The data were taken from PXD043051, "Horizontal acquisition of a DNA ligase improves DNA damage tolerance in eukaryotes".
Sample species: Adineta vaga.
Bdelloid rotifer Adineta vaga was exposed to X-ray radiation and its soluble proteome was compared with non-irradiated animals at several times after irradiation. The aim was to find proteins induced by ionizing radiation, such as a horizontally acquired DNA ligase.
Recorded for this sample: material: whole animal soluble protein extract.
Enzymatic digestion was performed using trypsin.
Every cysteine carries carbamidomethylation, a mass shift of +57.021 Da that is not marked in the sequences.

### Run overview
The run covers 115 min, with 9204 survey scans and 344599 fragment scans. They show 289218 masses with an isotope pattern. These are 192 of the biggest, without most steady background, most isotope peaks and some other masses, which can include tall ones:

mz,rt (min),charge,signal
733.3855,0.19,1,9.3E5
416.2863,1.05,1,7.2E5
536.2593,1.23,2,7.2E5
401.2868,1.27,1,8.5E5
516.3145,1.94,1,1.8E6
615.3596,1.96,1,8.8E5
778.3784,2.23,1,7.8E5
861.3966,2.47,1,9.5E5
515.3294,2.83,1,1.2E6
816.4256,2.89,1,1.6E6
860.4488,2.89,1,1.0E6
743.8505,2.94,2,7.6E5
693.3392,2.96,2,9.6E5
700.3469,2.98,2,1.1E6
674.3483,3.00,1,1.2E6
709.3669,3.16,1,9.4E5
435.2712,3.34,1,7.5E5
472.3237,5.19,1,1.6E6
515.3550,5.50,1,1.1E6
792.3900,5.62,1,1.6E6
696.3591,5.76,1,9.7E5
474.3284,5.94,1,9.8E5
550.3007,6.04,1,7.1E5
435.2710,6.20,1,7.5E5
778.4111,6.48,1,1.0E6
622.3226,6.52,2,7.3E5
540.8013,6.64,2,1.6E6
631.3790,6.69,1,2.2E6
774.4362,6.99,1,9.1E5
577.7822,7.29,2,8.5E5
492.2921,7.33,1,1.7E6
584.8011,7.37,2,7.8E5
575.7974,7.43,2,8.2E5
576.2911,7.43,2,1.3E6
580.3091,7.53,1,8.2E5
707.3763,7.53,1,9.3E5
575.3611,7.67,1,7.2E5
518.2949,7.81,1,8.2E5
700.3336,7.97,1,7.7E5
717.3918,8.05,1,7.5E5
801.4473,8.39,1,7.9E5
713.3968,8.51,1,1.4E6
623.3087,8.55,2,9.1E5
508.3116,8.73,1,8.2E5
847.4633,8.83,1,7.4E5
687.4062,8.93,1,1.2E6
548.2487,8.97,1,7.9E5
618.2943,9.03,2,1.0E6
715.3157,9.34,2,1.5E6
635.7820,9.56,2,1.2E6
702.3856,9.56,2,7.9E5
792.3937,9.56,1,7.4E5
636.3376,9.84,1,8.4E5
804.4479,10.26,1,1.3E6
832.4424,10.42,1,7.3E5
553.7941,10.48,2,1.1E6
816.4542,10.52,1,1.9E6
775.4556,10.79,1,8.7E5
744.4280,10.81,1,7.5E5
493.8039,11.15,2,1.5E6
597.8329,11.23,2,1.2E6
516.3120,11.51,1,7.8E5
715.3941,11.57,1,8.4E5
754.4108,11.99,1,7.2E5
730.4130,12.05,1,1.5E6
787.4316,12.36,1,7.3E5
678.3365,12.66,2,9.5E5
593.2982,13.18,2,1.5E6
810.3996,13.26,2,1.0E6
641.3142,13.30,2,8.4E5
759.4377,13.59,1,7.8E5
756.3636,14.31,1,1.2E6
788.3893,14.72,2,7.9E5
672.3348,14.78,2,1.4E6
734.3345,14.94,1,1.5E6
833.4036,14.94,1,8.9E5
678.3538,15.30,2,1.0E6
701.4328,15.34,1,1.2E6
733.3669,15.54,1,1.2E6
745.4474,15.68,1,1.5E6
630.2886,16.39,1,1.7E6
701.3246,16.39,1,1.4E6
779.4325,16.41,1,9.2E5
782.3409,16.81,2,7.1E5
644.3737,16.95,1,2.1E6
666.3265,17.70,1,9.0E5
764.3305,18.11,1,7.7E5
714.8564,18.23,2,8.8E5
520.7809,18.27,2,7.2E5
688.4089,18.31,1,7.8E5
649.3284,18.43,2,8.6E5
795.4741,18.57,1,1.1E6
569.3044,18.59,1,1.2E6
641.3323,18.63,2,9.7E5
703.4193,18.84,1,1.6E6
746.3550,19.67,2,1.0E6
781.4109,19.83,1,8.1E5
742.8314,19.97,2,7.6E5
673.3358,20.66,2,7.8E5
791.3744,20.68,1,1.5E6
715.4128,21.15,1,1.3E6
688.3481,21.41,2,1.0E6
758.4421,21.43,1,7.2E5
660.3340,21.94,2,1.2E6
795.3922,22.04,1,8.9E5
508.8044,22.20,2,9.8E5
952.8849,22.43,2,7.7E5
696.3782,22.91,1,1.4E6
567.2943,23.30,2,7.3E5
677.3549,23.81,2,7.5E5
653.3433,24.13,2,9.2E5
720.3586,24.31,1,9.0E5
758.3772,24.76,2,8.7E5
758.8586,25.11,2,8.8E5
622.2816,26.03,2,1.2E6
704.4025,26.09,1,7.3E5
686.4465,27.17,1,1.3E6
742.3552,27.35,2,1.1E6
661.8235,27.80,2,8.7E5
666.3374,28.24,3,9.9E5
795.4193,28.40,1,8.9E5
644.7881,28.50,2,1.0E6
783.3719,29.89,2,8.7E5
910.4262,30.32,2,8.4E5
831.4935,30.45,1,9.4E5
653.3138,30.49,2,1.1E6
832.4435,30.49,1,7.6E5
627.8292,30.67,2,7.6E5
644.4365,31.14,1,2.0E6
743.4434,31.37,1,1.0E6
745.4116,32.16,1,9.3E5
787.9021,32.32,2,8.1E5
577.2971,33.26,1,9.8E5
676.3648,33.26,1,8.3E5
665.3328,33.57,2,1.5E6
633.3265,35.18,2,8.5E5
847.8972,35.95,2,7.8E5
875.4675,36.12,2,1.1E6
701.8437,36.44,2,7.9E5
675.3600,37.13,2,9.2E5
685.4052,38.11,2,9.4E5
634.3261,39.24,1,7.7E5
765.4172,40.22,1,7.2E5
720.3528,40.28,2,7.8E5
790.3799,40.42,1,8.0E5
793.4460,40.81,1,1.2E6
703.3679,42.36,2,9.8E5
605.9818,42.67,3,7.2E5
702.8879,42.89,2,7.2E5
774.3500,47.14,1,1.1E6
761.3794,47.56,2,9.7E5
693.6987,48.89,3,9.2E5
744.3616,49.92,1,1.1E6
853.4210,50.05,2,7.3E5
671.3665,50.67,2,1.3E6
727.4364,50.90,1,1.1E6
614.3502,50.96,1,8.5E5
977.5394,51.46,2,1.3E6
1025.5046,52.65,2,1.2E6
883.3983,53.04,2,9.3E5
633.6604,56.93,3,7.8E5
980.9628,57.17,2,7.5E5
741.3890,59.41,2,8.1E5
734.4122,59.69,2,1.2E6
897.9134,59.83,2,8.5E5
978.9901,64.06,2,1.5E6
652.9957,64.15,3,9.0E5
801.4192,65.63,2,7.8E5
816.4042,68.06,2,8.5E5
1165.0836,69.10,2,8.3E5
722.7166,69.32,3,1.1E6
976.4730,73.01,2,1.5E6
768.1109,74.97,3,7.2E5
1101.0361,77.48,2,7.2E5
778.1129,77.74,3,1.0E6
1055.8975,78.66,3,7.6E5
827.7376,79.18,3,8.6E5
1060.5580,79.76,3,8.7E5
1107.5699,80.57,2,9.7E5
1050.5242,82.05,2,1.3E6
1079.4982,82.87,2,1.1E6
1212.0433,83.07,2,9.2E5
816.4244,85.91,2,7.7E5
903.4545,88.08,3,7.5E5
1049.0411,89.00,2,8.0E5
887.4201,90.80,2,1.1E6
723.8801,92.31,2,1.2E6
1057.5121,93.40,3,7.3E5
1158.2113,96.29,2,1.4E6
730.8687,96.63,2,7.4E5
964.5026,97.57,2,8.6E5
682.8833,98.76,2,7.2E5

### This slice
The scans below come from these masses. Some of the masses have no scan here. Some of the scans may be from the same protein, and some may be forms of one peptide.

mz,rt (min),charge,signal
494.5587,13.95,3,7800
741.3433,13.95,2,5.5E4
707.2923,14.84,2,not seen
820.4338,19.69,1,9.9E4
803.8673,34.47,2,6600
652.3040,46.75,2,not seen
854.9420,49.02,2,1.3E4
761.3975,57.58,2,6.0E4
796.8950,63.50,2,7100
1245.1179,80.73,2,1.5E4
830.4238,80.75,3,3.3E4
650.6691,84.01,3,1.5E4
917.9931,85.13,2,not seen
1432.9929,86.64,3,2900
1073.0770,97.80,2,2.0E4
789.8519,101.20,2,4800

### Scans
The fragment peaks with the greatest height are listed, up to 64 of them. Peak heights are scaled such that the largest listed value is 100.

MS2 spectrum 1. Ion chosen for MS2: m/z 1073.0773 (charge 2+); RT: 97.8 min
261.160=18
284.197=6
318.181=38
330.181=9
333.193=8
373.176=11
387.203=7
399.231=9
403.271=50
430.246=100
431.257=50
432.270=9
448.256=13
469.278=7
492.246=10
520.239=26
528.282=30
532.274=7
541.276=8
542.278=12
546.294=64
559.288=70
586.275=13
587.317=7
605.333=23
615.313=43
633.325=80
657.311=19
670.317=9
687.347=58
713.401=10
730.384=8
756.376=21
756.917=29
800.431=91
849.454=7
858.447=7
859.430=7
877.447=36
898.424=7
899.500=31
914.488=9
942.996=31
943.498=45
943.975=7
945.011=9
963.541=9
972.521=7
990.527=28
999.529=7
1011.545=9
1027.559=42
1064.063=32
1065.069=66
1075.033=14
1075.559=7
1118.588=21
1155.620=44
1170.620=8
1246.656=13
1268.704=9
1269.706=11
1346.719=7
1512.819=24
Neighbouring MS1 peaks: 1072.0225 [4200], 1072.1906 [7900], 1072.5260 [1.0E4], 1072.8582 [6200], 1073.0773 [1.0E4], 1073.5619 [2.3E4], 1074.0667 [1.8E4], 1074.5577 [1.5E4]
Annotation: b2 = 261.160, int(LGL) = 284.197, b3 = 318.181, y2 = 333.193, y3 = 430.246, int(LQQV) = 469.278, b5-H2O = 528.282, y4-H2O = 541.276, b5 = 546.294, y4 = 559.288, a6 = 605.333, b6-H2O = 615.313, b6 = 633.325, y5-NH3 = 670.317, y5 = 687.347, int(PFLQQV) = 713.401, b7 = 730.384, y12++ = 756.917, y6 = 800.431, a8 = 849.454, b8-H2O = 859.430, b8 = 877.447, y7 = 899.500, y15++ = 914.488, y16++ = 942.996, y16++ 13C = 943.498, b9-H2O = 972.521, b9 = 990.527, y8 = 1027.559, p-H2O++ = 1064.063, b10 = 1118.588, y9 = 1155.620, b11 = 1246.656, y10 = 1268.704, y10 13C = 1269.706, y12 = 1512.819
Best candidate: FLGLDSPFLQQVLQEPWK
Posterior probability: 0.99

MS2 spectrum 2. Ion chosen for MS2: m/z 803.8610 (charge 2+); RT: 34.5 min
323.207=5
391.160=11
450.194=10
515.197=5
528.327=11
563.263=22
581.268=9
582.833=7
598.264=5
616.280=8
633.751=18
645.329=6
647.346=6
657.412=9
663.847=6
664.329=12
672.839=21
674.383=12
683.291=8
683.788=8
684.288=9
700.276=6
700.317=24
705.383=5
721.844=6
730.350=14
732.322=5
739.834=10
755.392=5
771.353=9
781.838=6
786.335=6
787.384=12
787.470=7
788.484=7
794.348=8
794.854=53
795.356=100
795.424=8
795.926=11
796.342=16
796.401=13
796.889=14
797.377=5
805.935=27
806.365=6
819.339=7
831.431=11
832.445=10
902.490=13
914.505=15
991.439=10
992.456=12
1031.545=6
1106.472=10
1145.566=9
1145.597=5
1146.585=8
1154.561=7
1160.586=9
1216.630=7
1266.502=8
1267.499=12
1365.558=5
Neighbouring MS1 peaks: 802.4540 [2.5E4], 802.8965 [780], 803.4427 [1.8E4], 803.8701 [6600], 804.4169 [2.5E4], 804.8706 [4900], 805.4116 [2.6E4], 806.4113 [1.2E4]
Annotation: b3-H2O = 323.207, y4 = 563.263, b5-H2O = 598.264, b5 = 616.280, y10++ = 633.751, y11++ = 683.291, y11++ 13C = 683.788, y11++ 13C2 = 684.288, y5 = 700.317, y12++ = 739.834, y6 = 771.353, p-H2O++ = 794.854, p-NH3++ = 795.356, b7-NH3 = 819.339, y8 = 991.439, y9 = 1106.472, y10 = 1266.502, y10 13C = 1267.499, y11 = 1365.558
Best candidate: QLVCDGYAHCLDR
Posterior probability: 0.99

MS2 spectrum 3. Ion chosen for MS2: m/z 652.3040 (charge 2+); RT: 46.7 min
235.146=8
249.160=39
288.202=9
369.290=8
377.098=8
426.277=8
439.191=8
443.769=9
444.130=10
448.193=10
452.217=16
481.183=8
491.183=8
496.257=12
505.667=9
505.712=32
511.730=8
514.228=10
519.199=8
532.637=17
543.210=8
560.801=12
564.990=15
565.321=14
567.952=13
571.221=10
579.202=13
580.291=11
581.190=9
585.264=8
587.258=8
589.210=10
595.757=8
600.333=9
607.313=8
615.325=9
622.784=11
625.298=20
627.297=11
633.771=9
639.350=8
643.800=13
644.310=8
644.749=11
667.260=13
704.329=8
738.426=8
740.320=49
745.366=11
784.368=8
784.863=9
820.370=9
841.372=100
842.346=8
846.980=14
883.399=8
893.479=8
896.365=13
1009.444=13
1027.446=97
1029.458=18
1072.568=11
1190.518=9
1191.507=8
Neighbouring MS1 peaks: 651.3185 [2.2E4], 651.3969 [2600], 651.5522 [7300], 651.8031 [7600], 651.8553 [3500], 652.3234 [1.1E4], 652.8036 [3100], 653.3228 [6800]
Annotation: a2 = 249.160, y4 = 496.257, y8-NH3++ = 505.712, y8++ = 514.228, y9++ = 595.757, y5 = 625.298, p-NH3++ = 643.800, y6 = 740.320, y7 = 841.372, y8-H2O = 1009.444, y8 = 1027.446, y9 = 1190.518
Best candidate: LYWTDETYGR
Posterior probability: 0.95

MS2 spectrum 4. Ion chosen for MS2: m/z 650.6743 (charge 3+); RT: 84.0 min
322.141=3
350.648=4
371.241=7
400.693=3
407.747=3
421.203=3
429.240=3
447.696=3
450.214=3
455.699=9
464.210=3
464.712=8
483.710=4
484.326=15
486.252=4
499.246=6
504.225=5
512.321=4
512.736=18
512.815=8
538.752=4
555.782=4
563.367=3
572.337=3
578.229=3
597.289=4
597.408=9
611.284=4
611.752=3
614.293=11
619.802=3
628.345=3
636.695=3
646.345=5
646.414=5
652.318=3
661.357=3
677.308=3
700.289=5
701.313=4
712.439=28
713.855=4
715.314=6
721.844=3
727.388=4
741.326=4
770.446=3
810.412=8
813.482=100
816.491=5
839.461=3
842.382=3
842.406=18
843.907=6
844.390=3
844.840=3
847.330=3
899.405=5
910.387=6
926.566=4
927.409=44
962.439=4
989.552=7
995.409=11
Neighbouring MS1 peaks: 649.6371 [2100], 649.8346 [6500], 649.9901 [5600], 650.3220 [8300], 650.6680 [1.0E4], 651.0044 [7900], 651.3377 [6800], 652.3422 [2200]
Annotation: b5++ = 350.648, y3 = 371.241, b7-NH3++ = 455.699, b7++ = 464.210, y4 = 484.326, b8-NH3++ = 504.225, y9++ = 512.321, b8++ = 512.736, y5 = 597.408, b10-NH3++ = 611.284, b10++ = 619.802, b11++ = 677.308, b5 = 700.289, y6 = 712.439, y7 = 813.482, b7-NH3 = 910.387, y8 = 926.566, b7 = 927.409
Best candidate: WFDHNLNPITDIIPVR
Posterior probability: 0.90

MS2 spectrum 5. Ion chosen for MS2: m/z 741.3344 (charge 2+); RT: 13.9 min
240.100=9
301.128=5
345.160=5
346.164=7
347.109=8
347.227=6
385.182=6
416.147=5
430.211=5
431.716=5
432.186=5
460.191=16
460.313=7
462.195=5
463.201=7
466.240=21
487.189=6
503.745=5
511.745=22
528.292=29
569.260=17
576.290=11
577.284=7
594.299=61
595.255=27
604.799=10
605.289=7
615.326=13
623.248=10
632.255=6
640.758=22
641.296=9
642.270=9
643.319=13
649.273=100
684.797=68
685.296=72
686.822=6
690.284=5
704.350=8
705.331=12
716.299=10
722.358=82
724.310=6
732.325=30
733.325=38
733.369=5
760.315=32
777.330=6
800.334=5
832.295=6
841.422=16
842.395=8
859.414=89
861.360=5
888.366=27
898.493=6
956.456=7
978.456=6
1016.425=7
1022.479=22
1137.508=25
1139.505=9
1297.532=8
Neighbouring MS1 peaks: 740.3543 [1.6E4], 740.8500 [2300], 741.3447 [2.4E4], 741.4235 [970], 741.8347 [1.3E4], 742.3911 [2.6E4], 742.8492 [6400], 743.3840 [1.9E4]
Annotation: int(YH) = 301.128, b3 = 345.160, int(QQQ) = 385.182, y6++ = 430.211, b4 = 460.191, y3 = 466.240, y7++ = 511.745, y8++ = 569.260, y4-H2O = 576.290, y4 = 594.299, a5 = 595.255, b5 = 623.248, y9-NH3++ = 640.758, y9++ = 649.273, y10++ = 684.797, y10++ 13C = 685.296, y5-NH3 = 705.331, y5 = 722.358, p-H2O++ = 732.325, b6 = 760.315, y6-NH3 = 842.395, y6 = 859.414, b7 = 888.366, b8 = 1016.425, y7 = 1022.479, y8 = 1137.508, y9 = 1297.532
Best candidate: LACDYHQQQYR
Posterior probability: 0.50
Alternative assignments: IACDYHQQQYR (0.50)
These differ only by I and L, which have the same mass.

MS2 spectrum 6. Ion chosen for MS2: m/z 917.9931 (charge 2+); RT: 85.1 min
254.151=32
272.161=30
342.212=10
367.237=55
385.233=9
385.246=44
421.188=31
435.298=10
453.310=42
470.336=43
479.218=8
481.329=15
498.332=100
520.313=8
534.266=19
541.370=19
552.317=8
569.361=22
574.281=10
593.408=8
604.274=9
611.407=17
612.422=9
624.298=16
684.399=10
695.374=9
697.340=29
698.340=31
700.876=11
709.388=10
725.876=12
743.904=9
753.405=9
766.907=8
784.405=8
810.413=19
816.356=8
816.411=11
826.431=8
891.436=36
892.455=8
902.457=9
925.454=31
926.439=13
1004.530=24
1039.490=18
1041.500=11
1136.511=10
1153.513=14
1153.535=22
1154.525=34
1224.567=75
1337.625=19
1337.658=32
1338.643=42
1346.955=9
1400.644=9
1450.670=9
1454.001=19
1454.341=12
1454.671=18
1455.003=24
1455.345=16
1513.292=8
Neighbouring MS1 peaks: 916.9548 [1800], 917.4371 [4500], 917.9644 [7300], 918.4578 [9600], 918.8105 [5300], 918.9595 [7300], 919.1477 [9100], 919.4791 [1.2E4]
Annotation: b3-H2O = 254.151, b3 = 272.161, b4-H2O = 367.237, b4 = 385.246, y3 = 421.188, a5 = 470.336, b5 = 498.332, y4 = 534.266, b6-H2O = 593.408, y10-NH3++ = 604.274, b6 = 611.407, y5 = 697.340, y12++ = 725.876, y6 = 810.413, y7 = 925.454, y8 = 1039.490, y9-NH3 = 1136.511, y9 = 1153.535, y10 = 1224.567, y11 = 1337.658
Best candidate: AISLLIANNDLYIMDR
Posterior probability: 0.99

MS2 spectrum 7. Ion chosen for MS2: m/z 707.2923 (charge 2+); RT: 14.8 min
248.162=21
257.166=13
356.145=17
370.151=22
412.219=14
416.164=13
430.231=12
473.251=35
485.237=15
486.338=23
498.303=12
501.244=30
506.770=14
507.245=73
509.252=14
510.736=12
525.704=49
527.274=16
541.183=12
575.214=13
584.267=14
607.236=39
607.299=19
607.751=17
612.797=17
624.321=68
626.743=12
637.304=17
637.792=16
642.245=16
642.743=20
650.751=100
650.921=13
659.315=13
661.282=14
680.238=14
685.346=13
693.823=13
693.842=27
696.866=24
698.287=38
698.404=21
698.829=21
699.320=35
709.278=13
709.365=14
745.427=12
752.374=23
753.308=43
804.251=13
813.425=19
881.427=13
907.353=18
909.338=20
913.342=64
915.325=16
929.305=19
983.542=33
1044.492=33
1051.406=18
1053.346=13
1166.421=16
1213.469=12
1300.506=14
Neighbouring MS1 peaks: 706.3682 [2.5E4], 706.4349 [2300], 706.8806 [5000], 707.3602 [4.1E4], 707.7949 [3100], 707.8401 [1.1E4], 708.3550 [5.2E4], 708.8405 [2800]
Annotation: y2 = 248.162, a4 = 473.251, b4 = 501.244, y5 = 507.245, y9++ = 525.704, y10++ = 607.236, y11-NH3++ = 642.245, y11-NH3++ 13C = 642.743, y11++ = 650.751, b5 = 661.282, p-H2O++ = 698.287, y7 = 753.308, b7 = 907.353, y8 = 913.342, b9 = 1051.406, b10 = 1166.421, y10 = 1213.469, y11 = 1300.506
Best candidate: ISYHCMDSGDTK
Posterior probability: 0.99

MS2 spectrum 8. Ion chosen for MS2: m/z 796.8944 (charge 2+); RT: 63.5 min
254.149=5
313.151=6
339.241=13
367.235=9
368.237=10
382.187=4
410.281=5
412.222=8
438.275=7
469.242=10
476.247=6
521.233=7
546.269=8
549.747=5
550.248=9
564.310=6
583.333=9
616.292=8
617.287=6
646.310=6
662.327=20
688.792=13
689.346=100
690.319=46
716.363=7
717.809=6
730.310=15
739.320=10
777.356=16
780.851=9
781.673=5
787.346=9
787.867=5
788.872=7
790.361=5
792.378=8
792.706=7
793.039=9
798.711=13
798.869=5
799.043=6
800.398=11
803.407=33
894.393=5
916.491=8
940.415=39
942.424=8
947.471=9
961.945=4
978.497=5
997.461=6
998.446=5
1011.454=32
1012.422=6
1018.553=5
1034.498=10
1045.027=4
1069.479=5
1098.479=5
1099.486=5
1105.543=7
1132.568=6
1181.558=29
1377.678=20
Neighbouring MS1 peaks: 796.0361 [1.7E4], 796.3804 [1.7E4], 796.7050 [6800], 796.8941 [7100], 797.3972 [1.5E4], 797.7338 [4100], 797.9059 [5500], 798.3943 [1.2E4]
Annotation: int(PVG) = 254.149, b3 = 313.151, int(PVGI) = 367.235, b4 = 412.222, int(PVGIA) = 438.275, b5 = 469.242, y4 = 476.247, b6-H2O = 564.310, y5 = 662.327, y12++ = 689.346, y6 = 777.356, y7 = 940.415, y8 = 1011.454, y10 = 1181.558, y12 = 1377.678
Best candidate: SQPVGIAYDWVSDR
Posterior probability: 0.99

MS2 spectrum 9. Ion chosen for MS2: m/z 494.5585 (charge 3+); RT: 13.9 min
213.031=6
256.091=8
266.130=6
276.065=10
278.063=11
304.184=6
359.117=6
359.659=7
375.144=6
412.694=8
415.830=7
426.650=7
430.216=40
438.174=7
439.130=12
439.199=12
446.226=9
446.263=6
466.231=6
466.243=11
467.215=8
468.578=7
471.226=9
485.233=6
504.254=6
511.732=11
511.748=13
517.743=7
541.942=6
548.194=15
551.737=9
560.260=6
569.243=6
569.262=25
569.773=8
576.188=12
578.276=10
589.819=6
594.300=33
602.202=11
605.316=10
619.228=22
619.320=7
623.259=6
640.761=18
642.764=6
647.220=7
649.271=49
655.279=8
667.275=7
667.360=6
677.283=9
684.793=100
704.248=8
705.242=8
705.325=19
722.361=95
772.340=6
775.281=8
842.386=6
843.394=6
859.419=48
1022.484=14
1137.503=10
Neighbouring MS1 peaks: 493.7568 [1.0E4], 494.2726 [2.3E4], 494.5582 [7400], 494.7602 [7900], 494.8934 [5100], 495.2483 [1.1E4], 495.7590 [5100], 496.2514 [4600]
Annotation: int(CD) = 276.065, y6++ = 430.216, int(CDY) = 439.130, y3 = 466.243, y7++ = 511.748, y8-H2O++ = 560.260, y8++ = 569.262, int(CDYH) = 576.188, y4 = 594.300, b5 = 623.259, y9-NH3++ = 640.761, y9++ = 649.271, y10++ = 684.793, y5-NH3 = 705.325, y5 = 722.361, y6-NH3 = 842.386, y6-NH3 13C = 843.394, y6 = 859.419, y7 = 1022.484, y8 = 1137.503
Best candidate: LACDYHQQQYR
Posterior probability: 0.50
Alternative assignments: IACDYHQQQYR (0.50)
These differ only by I and L, which have the same mass.

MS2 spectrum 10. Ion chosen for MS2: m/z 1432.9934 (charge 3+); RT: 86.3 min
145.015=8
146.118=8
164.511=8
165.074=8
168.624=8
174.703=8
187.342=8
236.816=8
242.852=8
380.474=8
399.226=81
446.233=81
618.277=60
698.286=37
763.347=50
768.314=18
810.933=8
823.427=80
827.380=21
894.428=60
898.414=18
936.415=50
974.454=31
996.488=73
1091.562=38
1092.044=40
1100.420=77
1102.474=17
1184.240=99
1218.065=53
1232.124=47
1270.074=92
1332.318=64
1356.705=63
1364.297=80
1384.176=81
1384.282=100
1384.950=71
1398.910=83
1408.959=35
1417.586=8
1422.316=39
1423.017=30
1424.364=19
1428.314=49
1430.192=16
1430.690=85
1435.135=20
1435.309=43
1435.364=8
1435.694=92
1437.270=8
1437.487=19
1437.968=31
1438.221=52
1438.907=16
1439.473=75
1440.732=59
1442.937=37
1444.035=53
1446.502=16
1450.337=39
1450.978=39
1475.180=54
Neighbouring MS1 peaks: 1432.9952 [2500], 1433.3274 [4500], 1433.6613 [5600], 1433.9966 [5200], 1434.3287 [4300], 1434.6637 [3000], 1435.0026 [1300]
Annotation: no ion series assigned
Best candidate: none found

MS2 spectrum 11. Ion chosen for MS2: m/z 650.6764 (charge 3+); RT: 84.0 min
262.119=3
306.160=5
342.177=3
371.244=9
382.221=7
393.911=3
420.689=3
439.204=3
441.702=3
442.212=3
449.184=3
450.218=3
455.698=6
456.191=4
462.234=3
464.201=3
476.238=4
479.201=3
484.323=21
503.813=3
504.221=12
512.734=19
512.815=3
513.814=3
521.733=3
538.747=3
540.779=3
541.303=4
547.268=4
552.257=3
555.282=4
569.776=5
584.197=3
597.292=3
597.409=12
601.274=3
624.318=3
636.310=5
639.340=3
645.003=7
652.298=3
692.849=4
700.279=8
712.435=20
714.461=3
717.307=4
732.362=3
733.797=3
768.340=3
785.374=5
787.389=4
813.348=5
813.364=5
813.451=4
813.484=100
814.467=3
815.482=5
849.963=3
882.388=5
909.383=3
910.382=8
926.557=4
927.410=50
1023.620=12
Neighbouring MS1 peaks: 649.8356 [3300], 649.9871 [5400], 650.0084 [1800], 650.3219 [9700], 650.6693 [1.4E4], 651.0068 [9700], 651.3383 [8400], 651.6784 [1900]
Same precursor as scan 4 and at about the same time. The peaks in common include scan 4's b7++, b8++, y3, y4, y5, y6, y7 and y8.
Annotation: a2 = 306.160, int(NLN) = 342.177, y3 = 371.244, b3 = 449.184, b7-NH3++ = 455.698, b7++ = 464.201, y4 = 484.323, b8-NH3++ = 504.221, b8++ = 512.734, y5 = 597.409, p-NH3+++ = 645.003, b5 = 700.279, y6 = 712.435, a6 = 785.374, b6 = 813.364, y7 = 813.484, b7-H2O = 909.383, b7-NH3 = 910.382, y8 = 926.557, b7 = 927.410, y9 = 1023.620
Best candidate: WFDHNLNPITDIIPVR
Posterior probability: 0.99

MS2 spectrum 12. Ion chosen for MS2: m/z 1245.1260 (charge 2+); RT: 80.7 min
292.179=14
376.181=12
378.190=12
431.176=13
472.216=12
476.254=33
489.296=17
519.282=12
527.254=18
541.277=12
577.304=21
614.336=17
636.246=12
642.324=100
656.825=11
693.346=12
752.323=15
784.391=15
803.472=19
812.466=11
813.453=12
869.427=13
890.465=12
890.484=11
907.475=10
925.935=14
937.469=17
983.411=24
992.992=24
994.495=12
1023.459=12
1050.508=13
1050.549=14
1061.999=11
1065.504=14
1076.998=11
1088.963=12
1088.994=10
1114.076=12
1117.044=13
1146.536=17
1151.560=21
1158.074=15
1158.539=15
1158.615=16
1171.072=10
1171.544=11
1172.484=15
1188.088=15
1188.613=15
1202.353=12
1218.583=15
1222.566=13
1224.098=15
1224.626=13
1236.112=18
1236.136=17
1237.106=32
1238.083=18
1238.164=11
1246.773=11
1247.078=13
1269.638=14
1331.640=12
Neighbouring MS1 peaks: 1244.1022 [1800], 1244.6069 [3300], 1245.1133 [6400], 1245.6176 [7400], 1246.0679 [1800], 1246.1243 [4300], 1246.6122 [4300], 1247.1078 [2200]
Annotation: y4 = 476.254, y5 = 577.304, b5 = 642.324, y7 = 803.472, y17++ = 992.992, p-H2O++ = 1236.112
Best candidate: DIYLHPEQFSVENNLLTPTMK
Posterior probability: 0.90

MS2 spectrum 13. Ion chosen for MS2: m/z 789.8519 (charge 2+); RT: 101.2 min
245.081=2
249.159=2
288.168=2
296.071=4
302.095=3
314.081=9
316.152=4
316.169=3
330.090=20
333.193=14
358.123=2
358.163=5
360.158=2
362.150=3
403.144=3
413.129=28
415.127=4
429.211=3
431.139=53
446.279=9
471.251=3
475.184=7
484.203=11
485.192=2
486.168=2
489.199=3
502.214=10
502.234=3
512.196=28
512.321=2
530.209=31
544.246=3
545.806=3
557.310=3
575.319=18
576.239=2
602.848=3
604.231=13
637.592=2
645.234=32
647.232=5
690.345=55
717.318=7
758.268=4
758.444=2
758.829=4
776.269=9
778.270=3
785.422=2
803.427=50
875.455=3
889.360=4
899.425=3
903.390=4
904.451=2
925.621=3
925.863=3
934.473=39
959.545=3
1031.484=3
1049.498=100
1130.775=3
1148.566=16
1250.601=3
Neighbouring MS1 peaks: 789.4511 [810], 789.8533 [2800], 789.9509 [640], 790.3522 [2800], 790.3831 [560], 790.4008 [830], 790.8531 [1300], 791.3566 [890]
Annotation: no ion series assigned
Best candidate: no reliable match

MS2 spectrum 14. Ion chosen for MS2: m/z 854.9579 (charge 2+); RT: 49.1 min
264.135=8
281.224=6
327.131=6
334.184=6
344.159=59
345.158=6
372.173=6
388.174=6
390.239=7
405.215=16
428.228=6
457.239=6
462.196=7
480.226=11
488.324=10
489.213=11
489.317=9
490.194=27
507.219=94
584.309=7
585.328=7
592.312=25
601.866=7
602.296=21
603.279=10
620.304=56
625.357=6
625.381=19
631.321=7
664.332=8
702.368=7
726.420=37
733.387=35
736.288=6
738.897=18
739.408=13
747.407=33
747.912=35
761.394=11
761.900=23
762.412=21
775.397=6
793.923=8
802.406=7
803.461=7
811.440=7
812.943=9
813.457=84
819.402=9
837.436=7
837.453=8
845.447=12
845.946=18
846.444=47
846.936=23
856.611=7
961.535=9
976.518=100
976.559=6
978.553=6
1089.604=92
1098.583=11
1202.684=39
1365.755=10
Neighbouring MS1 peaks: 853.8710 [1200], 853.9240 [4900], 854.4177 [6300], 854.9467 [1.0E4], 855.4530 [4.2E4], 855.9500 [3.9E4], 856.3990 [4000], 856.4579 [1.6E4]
Annotation: b3-NH3 = 327.131, b3 = 344.159, int(YII) = 390.239, int(QYI) = 405.215, b4-H2O = 489.213, b4-NH3 = 490.194, b4 = 507.219, a5 = 592.312, b5-H2O = 602.296, b5-NH3 = 603.279, b5 = 620.304, y5 = 625.381, y6 = 726.420, b6 = 733.387, y12-NH3++ = 738.897, y12++ = 747.407, y12++ 13C = 747.912, y13++ = 811.440, y7 = 813.457, p-H2O++ = 845.946, p-NH3++ = 846.444, y8 = 976.518, y9 = 1089.604, y10 = 1202.684, y11 = 1365.755
Best candidate: SQQYIIYSTH(ox)ALLR
Posterior probability: 0.50

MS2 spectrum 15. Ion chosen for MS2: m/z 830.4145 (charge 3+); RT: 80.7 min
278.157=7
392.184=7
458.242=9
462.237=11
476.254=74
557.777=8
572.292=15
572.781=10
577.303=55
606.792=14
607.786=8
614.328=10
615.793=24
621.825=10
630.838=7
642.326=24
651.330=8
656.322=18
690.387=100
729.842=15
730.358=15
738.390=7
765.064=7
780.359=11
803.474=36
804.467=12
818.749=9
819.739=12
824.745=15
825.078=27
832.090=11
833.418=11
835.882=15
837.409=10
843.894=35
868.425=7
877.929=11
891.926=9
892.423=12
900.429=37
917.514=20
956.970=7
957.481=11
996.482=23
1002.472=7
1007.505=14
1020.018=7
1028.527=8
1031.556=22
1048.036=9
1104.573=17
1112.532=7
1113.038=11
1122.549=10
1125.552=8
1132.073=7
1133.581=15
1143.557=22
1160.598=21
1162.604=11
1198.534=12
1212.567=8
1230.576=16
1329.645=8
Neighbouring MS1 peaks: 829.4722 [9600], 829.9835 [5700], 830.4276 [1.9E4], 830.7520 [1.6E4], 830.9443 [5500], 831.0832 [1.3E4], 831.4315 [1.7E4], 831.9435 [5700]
The same neutral mass as scan 12, in a different charge state and at about the same time. Recurring here: scan 12's b5, y4, y5 and y7.
Annotation: y2 = 278.157, b3 = 392.184, y4-H2O = 458.242, int(QFSV) = 462.237, y4 = 476.254, y10-NH3++ = 572.292, y5 = 577.303, b10-H2O++ = 606.792, a5 = 614.328, b10++ = 615.793, y11-NH3++ = 621.825, b5 = 642.326, b11-H2O++ = 656.322, y6 = 690.387, b12++ = 729.842, y13-H2O++ = 738.390, y7 = 803.474, p-NH3+++ = 824.745, p-NH3+++ 13C = 825.078, b14++ = 843.894, b7 = 868.425, b15-NH3++ = 891.926, b15-NH3++ 13C = 892.423, b15++ = 900.429, y8 = 917.514, b16++ = 956.970, b8 = 996.482, b17++ = 1007.505, y9 = 1031.556, y19-NH3++ = 1122.549, b9-H2O = 1125.552, b9 = 1143.557, y10 = 1160.598, b10-H2O = 1212.567, b10 = 1230.576, b11 = 1329.645
Best candidate: DIYLHPEQFSVENNLLTPTMK
Posterior probability: 0.99

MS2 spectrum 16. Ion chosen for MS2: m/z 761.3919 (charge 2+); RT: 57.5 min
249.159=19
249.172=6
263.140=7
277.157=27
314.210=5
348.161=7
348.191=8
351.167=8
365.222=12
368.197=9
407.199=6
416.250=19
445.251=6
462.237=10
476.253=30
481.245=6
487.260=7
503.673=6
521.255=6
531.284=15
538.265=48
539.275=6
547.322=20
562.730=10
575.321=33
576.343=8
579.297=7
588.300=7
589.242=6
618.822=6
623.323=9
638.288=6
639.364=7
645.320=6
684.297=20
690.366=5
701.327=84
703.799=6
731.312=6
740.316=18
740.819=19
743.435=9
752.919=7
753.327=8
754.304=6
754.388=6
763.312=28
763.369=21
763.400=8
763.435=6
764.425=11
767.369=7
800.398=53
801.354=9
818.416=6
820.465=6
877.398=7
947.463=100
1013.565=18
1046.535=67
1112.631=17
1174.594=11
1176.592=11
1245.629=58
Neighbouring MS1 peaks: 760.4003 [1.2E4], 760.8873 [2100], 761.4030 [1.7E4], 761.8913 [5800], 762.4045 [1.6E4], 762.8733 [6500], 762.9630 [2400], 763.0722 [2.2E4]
Annotation: a2 = 249.159, int(VY) = 263.140, b2 = 277.157, b3 = 348.191, y6++ = 351.167, b4 = 476.253, y4 = 481.245, y5 = 538.265, a5 = 547.322, b5 = 575.321, y11++ = 623.323, y6-NH3 = 684.297, y6 = 701.327, y7 = 800.398, y8 = 947.463, y9 = 1046.535, y10 = 1174.594, y11 = 1245.629
Best candidate: YIAQVFVYGNGYK
Posterior probability: 0.99

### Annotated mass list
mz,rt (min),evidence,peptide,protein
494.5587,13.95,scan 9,LACDYHQQQYR (I or L uncertain),carnitine O-palmitoyltransferase (A0A813VJX6)
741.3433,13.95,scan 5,LACDYHQQQYR (I or L uncertain),carnitine O-palmitoyltransferase (A0A813VJX6)
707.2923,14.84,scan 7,ISYHCMDSGDTK,EGF-like domain-containing protein (A0A813P8V3)
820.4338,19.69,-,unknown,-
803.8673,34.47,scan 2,QLVCDGYAHCLDR,EGF-like domain-containing protein (A0A813P8V3)
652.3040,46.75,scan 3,LYWTDETYGR,EGF-like domain-containing protein (A0A813P8V3)
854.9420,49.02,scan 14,SQQYIIYSTH(ox)ALLR (uncertain),"a variant or close relative of EGF-like domain-containing protein (A0A813P8V3), if the peptide is right"
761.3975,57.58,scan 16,YIAQVFVYGNGYK,Long-chain-fatty-acid--CoA ligase (A0A815GVT6)
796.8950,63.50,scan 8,SQPVGIAYDWVSDR,EGF-like domain-containing protein (A0A813P8V3)
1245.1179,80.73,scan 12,DIYLHPEQFSVENNLLTPTMK,Long-chain-fatty-acid--CoA ligase (A0A815GVT6)
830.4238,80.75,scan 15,DIYLHPEQFSVENNLLTPTMK,Long-chain-fatty-acid--CoA ligase (A0A815GVT6)
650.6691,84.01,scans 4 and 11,WFDHNLNPITDIIPVR,EGF-like domain-containing protein (A0A813P8V3)
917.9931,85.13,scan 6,AISLLIANNDLYIMDR,a variant or close relative of EGF-like domain-containing protein (A0A813P8V3)
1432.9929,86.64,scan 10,unknown,-
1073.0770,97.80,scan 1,FLGLDSPFLQQVLQEPWK,carnitine O-palmitoyltransferase (A0A813VJX6)
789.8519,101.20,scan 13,unknown,-

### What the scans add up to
- Scans 1, 5 and 9: 2 peptides of carnitine O-palmitoyltransferase (EDS130_LOCUS6711, A0A813VJX6, Adineta ricciae). These scans cover residues 671-681 and 702-719 of its 858 residues.
- Scans 2, 3, 4, 6, 7, 8 and 11: 6 peptides of EGF-like domain-containing protein (EDS130_LOCUS2183, A0A813P8V3, Adineta ricciae) or of its close relatives. Scan 14 may belong here too.
- Scans 12, 15 and 16: 2 peptides of Long-chain-fatty-acid--CoA ligase (VCS650_LOCUS33385, A0A815GVT6, Adineta steineri). These scans cover residues 668-680 and 741-761 of its 783 residues.